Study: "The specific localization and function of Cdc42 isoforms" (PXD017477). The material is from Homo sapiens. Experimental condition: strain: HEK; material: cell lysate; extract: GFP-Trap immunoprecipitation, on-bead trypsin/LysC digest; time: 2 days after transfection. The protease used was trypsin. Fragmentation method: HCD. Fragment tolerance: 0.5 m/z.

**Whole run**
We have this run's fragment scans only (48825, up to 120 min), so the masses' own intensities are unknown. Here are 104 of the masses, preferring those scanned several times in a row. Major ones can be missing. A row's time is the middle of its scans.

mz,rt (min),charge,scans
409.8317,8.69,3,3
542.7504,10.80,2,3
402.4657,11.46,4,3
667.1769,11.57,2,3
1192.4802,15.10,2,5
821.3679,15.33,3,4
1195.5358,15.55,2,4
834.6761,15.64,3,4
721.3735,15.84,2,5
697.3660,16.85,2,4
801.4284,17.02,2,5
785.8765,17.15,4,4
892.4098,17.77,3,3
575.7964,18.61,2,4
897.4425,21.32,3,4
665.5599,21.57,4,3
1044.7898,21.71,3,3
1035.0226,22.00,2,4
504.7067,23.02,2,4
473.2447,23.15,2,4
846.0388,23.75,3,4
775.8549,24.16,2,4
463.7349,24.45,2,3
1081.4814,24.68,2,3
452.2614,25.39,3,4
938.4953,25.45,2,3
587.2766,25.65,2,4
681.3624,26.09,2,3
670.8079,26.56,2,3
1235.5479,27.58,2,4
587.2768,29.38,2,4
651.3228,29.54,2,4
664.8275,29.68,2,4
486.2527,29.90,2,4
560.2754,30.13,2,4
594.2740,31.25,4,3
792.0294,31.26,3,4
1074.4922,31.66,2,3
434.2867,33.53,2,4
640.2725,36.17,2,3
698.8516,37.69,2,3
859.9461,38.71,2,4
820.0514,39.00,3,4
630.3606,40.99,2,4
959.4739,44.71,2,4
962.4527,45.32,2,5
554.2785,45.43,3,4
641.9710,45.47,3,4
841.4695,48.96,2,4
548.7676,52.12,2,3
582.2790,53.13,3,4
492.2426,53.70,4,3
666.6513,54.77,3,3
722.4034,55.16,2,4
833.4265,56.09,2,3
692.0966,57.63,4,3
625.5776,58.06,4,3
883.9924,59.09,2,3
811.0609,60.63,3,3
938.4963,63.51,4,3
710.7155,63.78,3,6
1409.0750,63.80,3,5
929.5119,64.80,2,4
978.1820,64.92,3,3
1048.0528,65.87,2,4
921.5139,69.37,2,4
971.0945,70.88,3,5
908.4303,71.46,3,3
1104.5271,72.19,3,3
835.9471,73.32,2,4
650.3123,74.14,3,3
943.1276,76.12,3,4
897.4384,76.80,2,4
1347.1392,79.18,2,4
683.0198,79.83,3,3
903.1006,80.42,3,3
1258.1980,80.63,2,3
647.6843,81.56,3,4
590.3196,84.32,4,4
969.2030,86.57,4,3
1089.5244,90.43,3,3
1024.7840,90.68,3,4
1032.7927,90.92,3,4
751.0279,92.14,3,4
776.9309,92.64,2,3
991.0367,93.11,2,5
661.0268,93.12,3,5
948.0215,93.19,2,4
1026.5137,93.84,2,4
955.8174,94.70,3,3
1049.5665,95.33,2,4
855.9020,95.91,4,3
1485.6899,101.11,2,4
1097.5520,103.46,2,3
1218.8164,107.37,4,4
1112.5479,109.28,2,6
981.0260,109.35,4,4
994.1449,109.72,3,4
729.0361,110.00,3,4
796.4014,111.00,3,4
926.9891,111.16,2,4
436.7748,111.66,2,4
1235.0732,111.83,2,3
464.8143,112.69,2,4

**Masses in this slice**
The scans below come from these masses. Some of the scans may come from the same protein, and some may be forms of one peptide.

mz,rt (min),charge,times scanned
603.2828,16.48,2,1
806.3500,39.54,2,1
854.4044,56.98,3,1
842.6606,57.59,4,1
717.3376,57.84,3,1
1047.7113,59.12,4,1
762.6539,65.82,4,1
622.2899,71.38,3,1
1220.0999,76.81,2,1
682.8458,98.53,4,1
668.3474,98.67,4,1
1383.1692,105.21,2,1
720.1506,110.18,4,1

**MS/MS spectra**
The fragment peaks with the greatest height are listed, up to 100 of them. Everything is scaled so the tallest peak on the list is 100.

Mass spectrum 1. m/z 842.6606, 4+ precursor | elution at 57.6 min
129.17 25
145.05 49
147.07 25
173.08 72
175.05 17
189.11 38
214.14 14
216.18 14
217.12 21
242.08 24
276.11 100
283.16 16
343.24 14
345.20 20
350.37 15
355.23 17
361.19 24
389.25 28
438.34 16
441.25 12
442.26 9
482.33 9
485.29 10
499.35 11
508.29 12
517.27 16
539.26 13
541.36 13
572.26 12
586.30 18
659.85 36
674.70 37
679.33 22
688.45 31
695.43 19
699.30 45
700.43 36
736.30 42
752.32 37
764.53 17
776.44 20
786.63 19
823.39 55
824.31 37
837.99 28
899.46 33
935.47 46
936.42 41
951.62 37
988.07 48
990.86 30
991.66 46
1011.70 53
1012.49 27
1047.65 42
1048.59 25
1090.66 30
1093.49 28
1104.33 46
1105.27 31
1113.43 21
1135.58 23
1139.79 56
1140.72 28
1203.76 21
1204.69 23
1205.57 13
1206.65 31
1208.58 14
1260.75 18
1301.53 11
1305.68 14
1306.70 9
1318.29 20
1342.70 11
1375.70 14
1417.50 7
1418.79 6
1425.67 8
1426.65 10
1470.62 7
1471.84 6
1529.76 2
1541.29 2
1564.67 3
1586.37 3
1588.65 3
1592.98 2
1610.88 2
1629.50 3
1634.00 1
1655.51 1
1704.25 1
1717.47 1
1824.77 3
Peaks accounted for: 147.07 is y1 +K, 189.11 is y3++ +TE, 508.29 is y4 +M, 736.30 is y6 +NN, 823.39 is y7 +S, 936.42 is y8 +I, 1135.58 is y10 +AQ, 1206.65 is y11 +A, 1305.68 is y12 +V, 1529.76 is y14 +HS, 990.86 is y19++, 1047.65 is y20++ +L, 1104.33 is y21++ +L, 1139.79 is y22++ +A, 1203.76 is y24++ +GA, 1260.75 is y25++ +N, 1425.67 is y28++ +SEN, 173.08 is b2 +TA, 389.25 is b4 +CI, 517.27 is b5 +Q, 988.07 is b20++, 129.17 is y1-H2O, 1375.70 is y13-NH3, 1588.65 is y31-H2O++, 586.30 is b6-H2O, 145.05 is a2, 361.19 is a4, 276.11 is y2 or b3, 837.99 is prec-H2O++++, 824.31 is y7 isotope, 1306.70 is y12 isotope
Proposed sequence: TACIQSENNGAALLSAHVGHSVAAQISNNMTEK with an M+1 precursor, probability 85%; else other, probability 15%
Source protein: Rab3 GTPase-activating protein non-catalytic subunit (RAB3GAP2, Q9H2M9)

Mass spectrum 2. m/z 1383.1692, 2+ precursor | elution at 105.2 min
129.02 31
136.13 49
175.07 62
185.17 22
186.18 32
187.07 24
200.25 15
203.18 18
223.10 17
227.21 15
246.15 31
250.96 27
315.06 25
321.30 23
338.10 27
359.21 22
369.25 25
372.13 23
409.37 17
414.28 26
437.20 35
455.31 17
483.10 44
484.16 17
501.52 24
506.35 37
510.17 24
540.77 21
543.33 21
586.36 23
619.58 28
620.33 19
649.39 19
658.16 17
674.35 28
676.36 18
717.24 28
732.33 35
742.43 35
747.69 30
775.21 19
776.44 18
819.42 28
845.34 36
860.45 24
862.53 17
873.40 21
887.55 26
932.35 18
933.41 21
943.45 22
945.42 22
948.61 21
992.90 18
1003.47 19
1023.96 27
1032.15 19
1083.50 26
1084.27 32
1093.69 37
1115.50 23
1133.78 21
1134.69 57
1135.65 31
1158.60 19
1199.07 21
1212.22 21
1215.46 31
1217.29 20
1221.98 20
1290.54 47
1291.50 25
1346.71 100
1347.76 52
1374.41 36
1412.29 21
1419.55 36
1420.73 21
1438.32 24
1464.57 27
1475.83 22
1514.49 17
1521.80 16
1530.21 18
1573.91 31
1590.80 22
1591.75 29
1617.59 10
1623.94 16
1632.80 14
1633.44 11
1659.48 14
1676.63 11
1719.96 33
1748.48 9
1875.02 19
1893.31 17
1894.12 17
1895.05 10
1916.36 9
Peaks accounted for: 175.07 is y1 +R, 246.15 is y2 +A, 359.21 is y3 +L, 506.35 is y4 +F, 819.42 is y7 +SLI, 948.61 is y8 +E, 1134.69 is y9 +W, 1346.71 is y11 +PD, 1475.83 is y12 +E, 1590.80 is y13 +D, 1003.47 is y17++, 1032.15 is y18++ +G, 1083.50 is y19++ +C, 250.96 is b2 +SY, 338.10 is b3 +S, 873.40 is b8, 1290.54 is b12, 1419.55 is b13 +E, 483.10 is b4-H2O, 223.10 is a2, 845.34 is a8, 932.35 is a9, 732.33 is y6 or a7, 1374.41 is prec-H2O++, 136.13 is Y immonium, 484.16 is b4-H2O isotope, 1135.65 is y9 isotope, 1291.50 is b12 isotope, 1347.76 is y11 isotope, 1420.73 is b13 isotope
Proposed sequence: SYSYVCGISSKDEPDWESLIFLAR, probability 90%
Source protein: GMP synthase [glutamine-hydrolyzing] (GMPS, P49915)

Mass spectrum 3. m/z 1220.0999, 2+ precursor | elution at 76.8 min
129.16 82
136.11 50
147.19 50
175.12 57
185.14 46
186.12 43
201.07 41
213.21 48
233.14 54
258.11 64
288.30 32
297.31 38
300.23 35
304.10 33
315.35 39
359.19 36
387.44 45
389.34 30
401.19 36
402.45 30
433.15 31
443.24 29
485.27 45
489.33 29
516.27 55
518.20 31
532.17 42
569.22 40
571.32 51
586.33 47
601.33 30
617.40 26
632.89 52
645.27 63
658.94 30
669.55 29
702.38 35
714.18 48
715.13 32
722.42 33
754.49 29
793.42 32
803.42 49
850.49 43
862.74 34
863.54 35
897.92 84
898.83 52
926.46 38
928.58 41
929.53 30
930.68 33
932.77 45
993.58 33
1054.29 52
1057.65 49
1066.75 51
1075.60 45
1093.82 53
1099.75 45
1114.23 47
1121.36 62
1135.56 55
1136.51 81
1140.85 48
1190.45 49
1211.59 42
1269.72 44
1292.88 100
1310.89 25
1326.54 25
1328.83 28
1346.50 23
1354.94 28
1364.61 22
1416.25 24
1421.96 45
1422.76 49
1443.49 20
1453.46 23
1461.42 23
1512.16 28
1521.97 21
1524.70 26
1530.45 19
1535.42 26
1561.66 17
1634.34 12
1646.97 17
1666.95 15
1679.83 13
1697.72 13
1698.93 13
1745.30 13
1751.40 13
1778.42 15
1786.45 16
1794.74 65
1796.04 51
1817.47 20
Peaks accounted for: 147.19 is y1 +K, 601.33 is y5, 702.38 is y6 +T, 928.58 is y8 +PE, 1075.60 is y9 +F, 1190.45 is y10 +D, 1697.72 is y14, 1794.74 is y15 +P, 897.92 is y15++, 1114.23 is y19++, 213.21 is b2 +VI, 516.27 is b5 +CAE, 645.27 is b6 +E, 1121.36 is b10, 1364.61 is b12 +KD, 1679.83 is y14-H2O, 1346.50 is b12-H2O, 185.14 is a2, 288.30 is a3, 136.11 is Y immonium, 929.53 is y8 isotope
Proposed sequence: VICAEEPYICKDFPETNNILK, probability 90%
Source protein: GMP synthase [glutamine-hydrolyzing] (GMPS, P49915)

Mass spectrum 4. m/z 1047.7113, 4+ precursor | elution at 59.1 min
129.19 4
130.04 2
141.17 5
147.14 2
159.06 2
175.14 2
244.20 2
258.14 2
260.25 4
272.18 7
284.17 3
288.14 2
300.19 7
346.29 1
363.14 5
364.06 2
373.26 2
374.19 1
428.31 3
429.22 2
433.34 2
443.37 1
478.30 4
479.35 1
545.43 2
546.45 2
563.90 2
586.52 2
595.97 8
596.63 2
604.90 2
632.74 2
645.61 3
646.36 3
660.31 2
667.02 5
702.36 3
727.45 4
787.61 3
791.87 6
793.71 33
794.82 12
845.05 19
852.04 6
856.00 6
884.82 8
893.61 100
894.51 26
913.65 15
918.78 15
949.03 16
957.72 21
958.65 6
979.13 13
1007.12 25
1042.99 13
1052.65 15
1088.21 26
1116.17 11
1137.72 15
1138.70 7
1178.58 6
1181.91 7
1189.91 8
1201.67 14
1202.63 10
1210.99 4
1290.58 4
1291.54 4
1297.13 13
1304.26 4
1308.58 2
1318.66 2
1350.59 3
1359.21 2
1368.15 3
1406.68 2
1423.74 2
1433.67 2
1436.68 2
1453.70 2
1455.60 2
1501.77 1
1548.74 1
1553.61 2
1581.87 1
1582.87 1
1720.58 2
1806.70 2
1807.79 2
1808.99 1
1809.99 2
Peaks accounted for: 175.14 is y1 +R, 363.14 is y3 +ST, 478.30 is y4 +D, 667.02 is y12++, 845.05 is y16++, 893.61 is y17++ +P, 957.72 is y18++ +Q, 1007.12 is y19++ +V, 1116.17 is y21++ +FA, 1210.99 is y32+++, 300.19 is b2 +LW, 1290.58 is b10, 727.45 is b11++ +Y, 856.00 is b13++ +QE, 913.65 is b14++ +D, 979.13 is b15++ +M, 1052.65 is b16++ +F, 1088.21 is b17++ +A, 1137.72 is b18++ +V, 1201.67 is b19++ +Q, 258.14 is y2-H2O, 1807.79 is b14-H2O, 272.18 is a2, 159.06 is W immonium, 479.35 is y4 isotope, 1291.54 is b10 isotope, 1808.99 is b14-H2O isotope
Proposed sequence: LWEQSGHWEHYQEDMFAVQPPGSDRPPSSQSDDSTR with an M+1 precursor, probability 55%; else LWEQSGHWEHYQEDMFAVQ[Deamidated]PPGSDRPPSSQSDDSTR, probability 20%; else LWEQSGHWEHYQEDMFAVQPPGSDRPPSSQ[Deamidated]SDDSTR, probability 10%; else other, probability 15%
Source protein: Threonine--tRNA ligase, mitochondrial (TARS2, Q9BW92)

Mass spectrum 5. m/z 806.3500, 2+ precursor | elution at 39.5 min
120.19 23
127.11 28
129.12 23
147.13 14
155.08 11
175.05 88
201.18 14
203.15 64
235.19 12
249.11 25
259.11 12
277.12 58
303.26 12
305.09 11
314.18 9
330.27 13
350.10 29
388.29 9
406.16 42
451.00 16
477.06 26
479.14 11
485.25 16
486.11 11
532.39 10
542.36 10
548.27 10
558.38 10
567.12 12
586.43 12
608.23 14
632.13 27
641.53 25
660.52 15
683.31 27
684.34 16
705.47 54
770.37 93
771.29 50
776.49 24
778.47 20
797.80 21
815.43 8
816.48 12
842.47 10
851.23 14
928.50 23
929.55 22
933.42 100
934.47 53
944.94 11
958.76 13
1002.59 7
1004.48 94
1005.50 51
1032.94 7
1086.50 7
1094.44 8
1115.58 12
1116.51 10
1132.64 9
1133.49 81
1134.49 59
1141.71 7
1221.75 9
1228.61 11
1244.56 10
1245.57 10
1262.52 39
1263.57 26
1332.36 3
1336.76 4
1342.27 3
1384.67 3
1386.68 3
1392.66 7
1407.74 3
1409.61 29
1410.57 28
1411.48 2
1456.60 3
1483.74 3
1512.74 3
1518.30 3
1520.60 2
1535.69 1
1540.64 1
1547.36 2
Peaks accounted for: 303.26 is y2 +KR, 406.16 is y3 +C, 683.31 is y5 +NY, 770.37 is y6 +S, 933.42 is y7 +Y, 1004.48 is y8 +A, 1133.49 is y9 +E, 1262.52 is y10 +E, 1409.61 is y11 +F, 705.47 is y11++, 1540.64 is y12 +M, 203.15 is b2 +AM, 350.10 is b3 +F, 479.14 is b4 +E, 608.23 is b5 +E, 842.47 is b7 +AY, 388.29 is y3-H2O, 558.38 is y9-H2O++, 1244.56 is y10-H2O, 1392.66 is y11-NH3, 175.05 is a2 or y1, 120.19 is F immonium, 684.34 is y5 isotope, 771.29 is y6 isotope, 934.47 is y7 isotope, 1005.50 is y8 isotope, 1134.49 is y9 isotope, 1263.57 is y10 isotope, 1410.57 is y11 isotope
Proposed sequence: AMFEEAYSNYCKR, probability 90%
Source protein: Atypical kinase COQ8A, mitochondrial (COQ8A, Q8NI60)

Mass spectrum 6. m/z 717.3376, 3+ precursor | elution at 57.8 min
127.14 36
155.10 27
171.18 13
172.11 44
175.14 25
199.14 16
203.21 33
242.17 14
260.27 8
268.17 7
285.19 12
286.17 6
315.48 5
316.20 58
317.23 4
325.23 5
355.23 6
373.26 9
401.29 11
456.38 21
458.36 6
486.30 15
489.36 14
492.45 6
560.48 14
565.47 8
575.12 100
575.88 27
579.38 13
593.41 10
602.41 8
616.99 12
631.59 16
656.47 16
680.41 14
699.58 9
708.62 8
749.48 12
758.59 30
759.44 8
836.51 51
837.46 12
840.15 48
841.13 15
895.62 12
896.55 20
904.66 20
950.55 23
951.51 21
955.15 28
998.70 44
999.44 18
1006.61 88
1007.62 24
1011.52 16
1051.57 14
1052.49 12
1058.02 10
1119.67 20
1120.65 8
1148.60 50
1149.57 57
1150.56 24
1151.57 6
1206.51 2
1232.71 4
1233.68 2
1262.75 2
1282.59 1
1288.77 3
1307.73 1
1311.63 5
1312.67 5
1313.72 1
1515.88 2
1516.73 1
Peaks accounted for: 175.14 is y1 +R, 489.36 is y4 +GKE, 602.41 is y5 +L, 749.48 is y6 +F, 896.55 is y7 +F, 1011.52 is y8 +D, 1148.60 is y9 +H, 575.12 is y9++, 1311.63 is y10 +Y, 656.47 is y10++, 1515.88 is y12 +GF, 758.59 is y12++, 840.15 is y13++ +Y, 560.48 is y13+++, 904.66 is y14++ +E, 955.15 is y15++ +T, 998.70 is y16++ +S, 155.10 is b2 +GP, 242.17 is b3 +S, 172.11 is b4++ +T, 895.62 is y14-H2O++, 325.23 is b4-H2O, 127.14 is a2, 1312.67 is y10 isotope, 1516.73 is y12 isotope
Proposed sequence: GPSTEYGFYHDFFLGKER, probability 99%
Source protein: Threonine--tRNA ligase, mitochondrial (TARS2, Q9BW92)

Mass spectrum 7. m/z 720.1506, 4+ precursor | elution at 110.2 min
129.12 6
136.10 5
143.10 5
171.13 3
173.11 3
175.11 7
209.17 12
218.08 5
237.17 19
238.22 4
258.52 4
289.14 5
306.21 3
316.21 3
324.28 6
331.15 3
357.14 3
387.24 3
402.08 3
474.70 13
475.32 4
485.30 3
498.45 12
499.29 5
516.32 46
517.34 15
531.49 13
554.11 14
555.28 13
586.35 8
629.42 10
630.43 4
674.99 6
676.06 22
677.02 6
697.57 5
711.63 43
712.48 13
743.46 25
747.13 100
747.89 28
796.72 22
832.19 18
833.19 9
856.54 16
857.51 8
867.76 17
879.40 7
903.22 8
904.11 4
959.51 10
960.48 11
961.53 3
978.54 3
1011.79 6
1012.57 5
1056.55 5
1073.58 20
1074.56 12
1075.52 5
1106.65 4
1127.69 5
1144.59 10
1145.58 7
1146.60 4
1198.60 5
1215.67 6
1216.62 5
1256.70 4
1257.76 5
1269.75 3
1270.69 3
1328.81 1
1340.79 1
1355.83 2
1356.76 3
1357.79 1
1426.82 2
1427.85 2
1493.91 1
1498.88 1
Peaks accounted for: 175.11 is y1 +R, 516.32 is y4 +PLM, 629.42 is y5 +I, 743.46 is y6 +N, 856.54 is y7 +I, 959.51 is y8 +C, 1073.58 is y9 +N, 1144.59 is y10 +A, 1215.67 is y11 +A, 237.17 is b2 +HV, 1106.65 is b10, 554.11 is b10++, 676.06 is b12++ +PF, 711.63 is b13++ +A, 474.70 is b13+++, 747.13 is b14++ +A, 796.72 is b15++ +V, 531.49 is b15+++, 832.19 is b16++ +A, 867.76 is b17++ +A, 903.22 is b18++ +A, 960.48 is b19++ +N, 1011.79 is b20++ +C, 289.14 is y2-NH3, 1056.55 is y9-NH3, 1127.69 is y10-NH3, 1198.60 is y11-NH3, 209.17 is a2, 498.45 is b14+++ or y4-H2O, 517.34 is y4 isotope, 630.43 is y5 isotope, 857.51 is y7 isotope, 1074.56 is y9 isotope, 1145.58 is y10 isotope, 1216.62 is y11 isotope
Proposed sequence: HVSPLIGRFVPFAAVAAANCINIPLMR, probability 90%
Source protein: Sideroflexin-1 (SFXN1, Q9H9B4)

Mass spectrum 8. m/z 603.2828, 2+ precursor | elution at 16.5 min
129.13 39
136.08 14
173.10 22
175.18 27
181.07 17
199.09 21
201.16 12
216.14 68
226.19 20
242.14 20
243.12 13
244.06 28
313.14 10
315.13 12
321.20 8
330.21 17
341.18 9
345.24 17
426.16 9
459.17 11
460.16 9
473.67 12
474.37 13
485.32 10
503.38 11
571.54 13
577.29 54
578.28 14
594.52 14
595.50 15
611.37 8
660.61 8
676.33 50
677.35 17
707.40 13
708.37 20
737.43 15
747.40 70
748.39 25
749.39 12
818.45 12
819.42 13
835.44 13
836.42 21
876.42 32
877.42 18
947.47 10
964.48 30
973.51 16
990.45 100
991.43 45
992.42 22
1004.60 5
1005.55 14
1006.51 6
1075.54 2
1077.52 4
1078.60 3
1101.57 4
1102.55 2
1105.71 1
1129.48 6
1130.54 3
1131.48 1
Peaks accounted for: 175.18 is y1 +R, 345.24 is y3 +GL, 474.37 is y4 +E, 577.29 is y5 +C, 676.33 is y6 +V, 747.40 is y7 +A, 876.42 is y8 +E, 990.45 is y9 +N, 216.14 is b2 +SQ, 330.21 is b3 +N, 459.17 is b4 +E, 1101.57 is y10-NH3, 199.09 is b2-NH3, 313.14 is b3-NH3, 611.37 is b6-H2O, 594.52 is prec-H2O++, 578.28 is y5 isotope, 677.35 is y6 isotope, 748.39 is y7 isotope, 877.42 is y8 isotope, 991.43 is y9 isotope, 1102.55 is y10-NH3 isotope
Proposed sequence: SQNEAVCEGLR, probability 90%
Source protein: Protein regulator of cytokinesis 1 (PRC1, O43663)

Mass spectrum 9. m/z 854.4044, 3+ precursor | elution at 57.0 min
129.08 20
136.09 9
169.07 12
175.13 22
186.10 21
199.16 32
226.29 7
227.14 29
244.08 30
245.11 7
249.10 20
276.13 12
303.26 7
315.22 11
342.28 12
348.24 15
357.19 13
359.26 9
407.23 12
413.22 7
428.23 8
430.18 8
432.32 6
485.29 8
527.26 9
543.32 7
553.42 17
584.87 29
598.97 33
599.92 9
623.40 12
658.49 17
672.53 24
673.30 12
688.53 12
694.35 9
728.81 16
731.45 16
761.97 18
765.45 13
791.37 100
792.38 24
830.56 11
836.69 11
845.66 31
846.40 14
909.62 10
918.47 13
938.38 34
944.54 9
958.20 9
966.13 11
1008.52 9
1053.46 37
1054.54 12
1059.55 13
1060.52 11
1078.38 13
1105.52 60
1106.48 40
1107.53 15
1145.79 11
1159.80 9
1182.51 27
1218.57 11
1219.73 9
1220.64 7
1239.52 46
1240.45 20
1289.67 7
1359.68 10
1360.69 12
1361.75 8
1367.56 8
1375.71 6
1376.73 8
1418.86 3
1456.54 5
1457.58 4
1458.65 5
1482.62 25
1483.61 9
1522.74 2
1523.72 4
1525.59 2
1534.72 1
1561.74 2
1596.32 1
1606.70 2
Peaks accounted for: 175.13 is y1 +R, 359.26 is y6++, 845.66 is y7 +Q, 1008.52 is y8 +Y, 1105.52 is y9 +P, 553.42 is y9++, 1218.57 is y10 +L, 909.62 is y15++, 966.13 is y16++ +L, 1078.38 is y18++ +SH, 1159.80 is y19++ +Y, 244.08 is b2 +DQ, 407.23 is b3 +Y, 944.54 is b8, 1059.55 is b9 +D, 598.97 is b10++ +H, 672.53 is b11++ +F, 1456.54 is b12 +L, 728.81 is b12++, 227.14 is b2-NH3, 136.09 is Y immonium, 1060.52 is b9 isotope, 1106.48 is y9 isotope, 1219.73 is y10 isotope, 1457.58 is b12 isotope
Proposed sequence: DQYSHLLSDHFLPYQGHNSFR, probability 99%
Source protein: tRNA (guanine(10)-N(2))-methyltransferase TRMT11 (TRMT11, Q7Z4G4)

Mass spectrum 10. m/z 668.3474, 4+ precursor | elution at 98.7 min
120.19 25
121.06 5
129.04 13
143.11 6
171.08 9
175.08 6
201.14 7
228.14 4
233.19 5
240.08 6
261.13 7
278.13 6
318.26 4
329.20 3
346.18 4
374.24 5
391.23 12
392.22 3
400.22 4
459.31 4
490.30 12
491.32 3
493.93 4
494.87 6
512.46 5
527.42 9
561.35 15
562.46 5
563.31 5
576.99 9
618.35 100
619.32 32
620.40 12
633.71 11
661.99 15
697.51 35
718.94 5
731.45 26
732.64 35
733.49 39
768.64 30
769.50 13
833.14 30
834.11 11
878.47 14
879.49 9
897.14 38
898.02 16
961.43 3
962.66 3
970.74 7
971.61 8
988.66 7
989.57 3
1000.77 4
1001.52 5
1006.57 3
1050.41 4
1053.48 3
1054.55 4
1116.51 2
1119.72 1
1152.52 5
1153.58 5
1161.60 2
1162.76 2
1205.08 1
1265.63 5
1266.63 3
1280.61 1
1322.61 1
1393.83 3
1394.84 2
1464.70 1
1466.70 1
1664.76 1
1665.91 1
Peaks accounted for: 175.08 is y1 +R, 278.13 is y2 +C, 391.23 is y3 +L, 490.30 is y4 +V, 561.35 is y5 +A, 618.35 is y6 +G, 731.45 is y7 +L, 878.47 is y8 +F, 1006.57 is y9 +Q, 171.08 is b2 +AV, 318.26 is b3 +F, 1053.48 is b9, 527.42 is b9++, 1152.52 is b10 +V, 576.99 is b10++, 1265.63 is b11 +L, 633.71 is b11++, 1322.61 is b12 +G, 661.99 is b12++, 1393.83 is b13 +A, 697.51 is b13++, 1464.70 is b14 +A, 732.64 is b14++, 768.64 is b15++ +A, 1664.76 is b16 +E, 833.14 is b16++, 897.14 is b17++ +Q, 970.74 is b18++ +F, 261.13 is y2-NH3, 374.24 is y3-NH3, 143.11 is a2, 120.19 is F immonium, 392.22 is y3 isotope, 491.32 is y4 isotope, 562.46 is y5 isotope, 619.32 is y6 isotope, 879.49 is y8 isotope, 1266.63 is b11 isotope, 1394.84 is b13 isotope, 1665.91 is b16 isotope
Proposed sequence: AVFWHSSTHVLGAAAEQFLGAVLCR, probability 90%
Source protein: Threonine--tRNA ligase, mitochondrial (TARS2, Q9BW92)

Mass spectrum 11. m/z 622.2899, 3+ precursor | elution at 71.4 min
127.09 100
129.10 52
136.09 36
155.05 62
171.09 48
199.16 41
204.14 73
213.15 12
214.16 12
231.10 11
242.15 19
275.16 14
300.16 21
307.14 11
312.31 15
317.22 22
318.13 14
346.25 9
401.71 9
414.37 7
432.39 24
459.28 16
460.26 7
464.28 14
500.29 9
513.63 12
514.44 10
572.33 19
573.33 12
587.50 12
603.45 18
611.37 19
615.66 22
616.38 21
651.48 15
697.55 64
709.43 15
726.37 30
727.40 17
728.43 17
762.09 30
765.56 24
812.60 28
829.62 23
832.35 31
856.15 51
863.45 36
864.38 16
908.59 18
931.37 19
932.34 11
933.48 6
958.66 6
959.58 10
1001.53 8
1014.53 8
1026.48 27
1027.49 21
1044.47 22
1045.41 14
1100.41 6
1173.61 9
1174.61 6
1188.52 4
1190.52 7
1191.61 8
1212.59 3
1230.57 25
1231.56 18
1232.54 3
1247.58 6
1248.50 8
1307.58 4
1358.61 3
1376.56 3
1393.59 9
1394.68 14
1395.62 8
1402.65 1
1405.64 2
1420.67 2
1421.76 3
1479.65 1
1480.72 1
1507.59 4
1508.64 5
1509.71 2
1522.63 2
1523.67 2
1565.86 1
Relative to scan 6, the neutral mass is about 285.14 Da lighter. Recurring here: that scan's b2 and b3. Shifted by that mass: scan 6's y4 to 204.14 (y2 here), y5 to 317.22 (y3 here), y6 to 464.28 (y4 here), y7 to 611.37 (y5 here), y8 to 726.37 (y6 here).
Peaks accounted for: 204.14 is y2 +GK, 317.22 is y3 +L, 464.28 is y4 +F, 611.37 is y5 +F, 726.37 is y6 +D, 863.45 is y7 +H, 432.39 is y7++, 1026.48 is y8 +Y, 513.63 is y8++, 1173.61 is y9 +F, 587.50 is y9++, 1230.57 is y10 +G, 1393.59 is y11 +Y, 697.55 is y11++, 1522.63 is y12 +E, 762.09 is y12++, 812.60 is y13++ +T, 856.15 is y14++ +S, 603.45 is y15+++ +P, 155.05 is b2 +GP, 242.15 is b3 +S, 129.10 is y1-H2O, 300.16 is y3-NH3, 709.43 is y6-NH3, 1212.59 is y10-H2O, 1376.56 is y11-NH3, 127.09 is a2, 214.16 is a3, 136.09 is Y immonium, 727.40 is y6 isotope, 864.38 is y7 isotope, 1027.49 is y8 isotope, 1174.61 is y9 isotope, 1231.56 is y10 isotope
Proposed sequence: GPSTEYGFYHDFFLGK, probability 99%
Source protein: Threonine--tRNA ligase, mitochondrial (TARS2, Q9BW92)

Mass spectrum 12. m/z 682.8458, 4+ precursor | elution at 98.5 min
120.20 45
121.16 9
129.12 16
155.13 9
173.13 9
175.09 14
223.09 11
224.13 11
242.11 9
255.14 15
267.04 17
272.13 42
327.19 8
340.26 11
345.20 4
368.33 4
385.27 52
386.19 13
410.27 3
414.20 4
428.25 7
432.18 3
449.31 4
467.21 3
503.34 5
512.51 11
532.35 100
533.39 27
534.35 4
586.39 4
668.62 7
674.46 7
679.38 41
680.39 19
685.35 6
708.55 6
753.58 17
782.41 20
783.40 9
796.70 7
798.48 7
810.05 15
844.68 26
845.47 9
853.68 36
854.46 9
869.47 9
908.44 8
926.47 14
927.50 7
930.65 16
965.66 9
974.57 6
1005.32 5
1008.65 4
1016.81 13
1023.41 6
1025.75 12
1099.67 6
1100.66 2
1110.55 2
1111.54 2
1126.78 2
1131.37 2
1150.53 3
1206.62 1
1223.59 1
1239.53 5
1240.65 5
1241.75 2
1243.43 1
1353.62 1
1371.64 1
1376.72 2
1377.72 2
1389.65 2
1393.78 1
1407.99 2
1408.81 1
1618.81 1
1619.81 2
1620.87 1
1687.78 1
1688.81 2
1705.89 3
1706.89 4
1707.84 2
Peaks accounted for: 175.09 is y1 +R, 272.13 is y2 +P, 385.27 is y3 +L, 532.35 is y4 +F, 679.38 is y5 +F, 340.26 is y5++, 782.41 is y6 +C, 869.47 is y7 +S, 926.47 is y8 +G, 1023.41 is y9 +P, 512.51 is y9++, 1110.55 is y10 +S, 1223.59 is y11 +L, 428.25 is b4, 685.35 is b6 +QE, 798.48 is b7 +L, 1239.53 is b10 +FFF, 1376.72 is b11 +H, 753.58 is b12++ +E, 1618.81 is b13 +L, 1705.89 is b14 +S, 930.65 is b16++ +PG, 1025.75 is b18++ +SC, 255.14 is y2-NH3, 368.33 is y3-NH3, 908.44 is y8-H2O, 1619.81 is y14-NH3, 410.27 is b4-H2O, 844.68 is b14-H2O++, 810.05 is b13++ or y14-H2O++, 853.68 is b14++ or y21+++, 1016.81 is b18-H2O++ or b18-NH3++, 120.20 is F immonium, 386.19 is y3 isotope, 533.39 is y4 isotope, 680.39 is y5 isotope, 783.40 is y6 isotope, 1240.65 is b10 isotope, 1377.72 is b11 isotope, 1620.87 is y14-NH3 isotope, 1706.89 is b14 isotope
Proposed sequence: IGKEQELFFFHELSPGSCFFLPR, probability 90%
Source protein: Threonine--tRNA ligase, mitochondrial (TARS2, Q9BW92)

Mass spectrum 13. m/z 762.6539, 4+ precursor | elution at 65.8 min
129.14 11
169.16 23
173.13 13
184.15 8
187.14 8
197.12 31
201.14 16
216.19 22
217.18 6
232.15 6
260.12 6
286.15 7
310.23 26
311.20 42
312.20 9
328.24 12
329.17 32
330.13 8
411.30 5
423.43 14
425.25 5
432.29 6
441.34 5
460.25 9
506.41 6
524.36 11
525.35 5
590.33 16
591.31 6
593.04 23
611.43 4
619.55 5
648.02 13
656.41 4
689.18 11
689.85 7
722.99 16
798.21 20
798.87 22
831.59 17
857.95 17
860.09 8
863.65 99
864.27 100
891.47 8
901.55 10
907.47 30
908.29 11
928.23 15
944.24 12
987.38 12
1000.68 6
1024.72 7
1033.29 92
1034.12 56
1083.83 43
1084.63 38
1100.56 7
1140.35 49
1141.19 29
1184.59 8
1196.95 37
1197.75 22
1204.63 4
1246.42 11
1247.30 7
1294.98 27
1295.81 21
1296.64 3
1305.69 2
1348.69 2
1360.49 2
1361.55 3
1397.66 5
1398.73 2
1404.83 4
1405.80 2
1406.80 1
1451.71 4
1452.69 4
Peaks accounted for: 590.33 is y5, 1184.59 is y10, 593.04 is y10++, 524.36 is y13+++ +DRD, 928.23 is y15++ +HF, 1033.29 is y17++ +PL, 689.18 is y17+++, 1083.83 is y18++ +T, 722.99 is y18+++, 1140.35 is y19++ +L, 1196.95 is y20++ +I, 798.21 is y20+++, 1246.42 is y21++ +V, 1294.98 is y22++ +P, 863.65 is y22+++, 1360.49 is y23++ +M, 907.47 is y23+++, 201.14 is b2 +IS, 329.17 is b3 +Q, 460.25 is b4 +M, 656.41 is b6 +PV, 286.15 is y2-NH3, 311.20 is b3-H2O, 173.13 is a2, 432.29 is a4, 591.31 is y5 isotope
Proposed sequence: ISQMPVILTPLHFDRDPLQKQPSCQR, probability 90%
Source protein: GMP synthase [glutamine-hydrolyzing] (GMPS, P49915)

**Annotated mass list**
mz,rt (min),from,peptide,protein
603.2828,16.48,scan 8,SQNEAVCEGLR,PRC1
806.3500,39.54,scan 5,AMFEEAYSNYCKR,COQ8A
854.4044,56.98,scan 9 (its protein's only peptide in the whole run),DQYSHLLSDHFLPYQGHNSFR,TRMT11 (rests on one peptide)
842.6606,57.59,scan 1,TACIQSENNGAALLSAHVGHSVAAQISNNMTEK with an M+1 precursor,RAB3GAP2
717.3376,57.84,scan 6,GPSTEYGFYHDFFLGKER,TARS2
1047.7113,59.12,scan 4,LWEQSGHWEHYQEDMFAVQPPGSDRPPSSQSDDSTR with an M+1 precursor (modification uncertain),TARS2
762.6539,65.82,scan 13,ISQMPVILTPLHFDRDPLQKQPSCQR,GMPS
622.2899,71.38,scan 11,GPSTEYGFYHDFFLGK,TARS2
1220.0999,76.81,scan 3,VICAEEPYICKDFPETNNILK,GMPS
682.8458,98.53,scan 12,IGKEQELFFFHELSPGSCFFLPR,TARS2
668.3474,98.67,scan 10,AVFWHSSTHVLGAAAEQFLGAVLCR,TARS2
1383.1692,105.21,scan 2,SYSYVCGISSKDEPDWESLIFLAR,GMPS
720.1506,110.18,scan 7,HVSPLIGRFVPFAAVAAANCINIPLMR,SFXN1

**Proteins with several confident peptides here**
- Scans 2, 3 and 13: 3 peptides of GMP synthase [glutamine-hydrolyzing] (GMPS, P49915). These scans cover residues 447-467, 525-548 and 608-633 of its 693 residues.
- Scans 4, 6, 10, 11 and 12: 5 peptides of Threonine--tRNA ligase, mitochondrial (TARS2, Q9BW92). These scans cover residues 129-171, 305-327 and 361-396 of its 718 residues.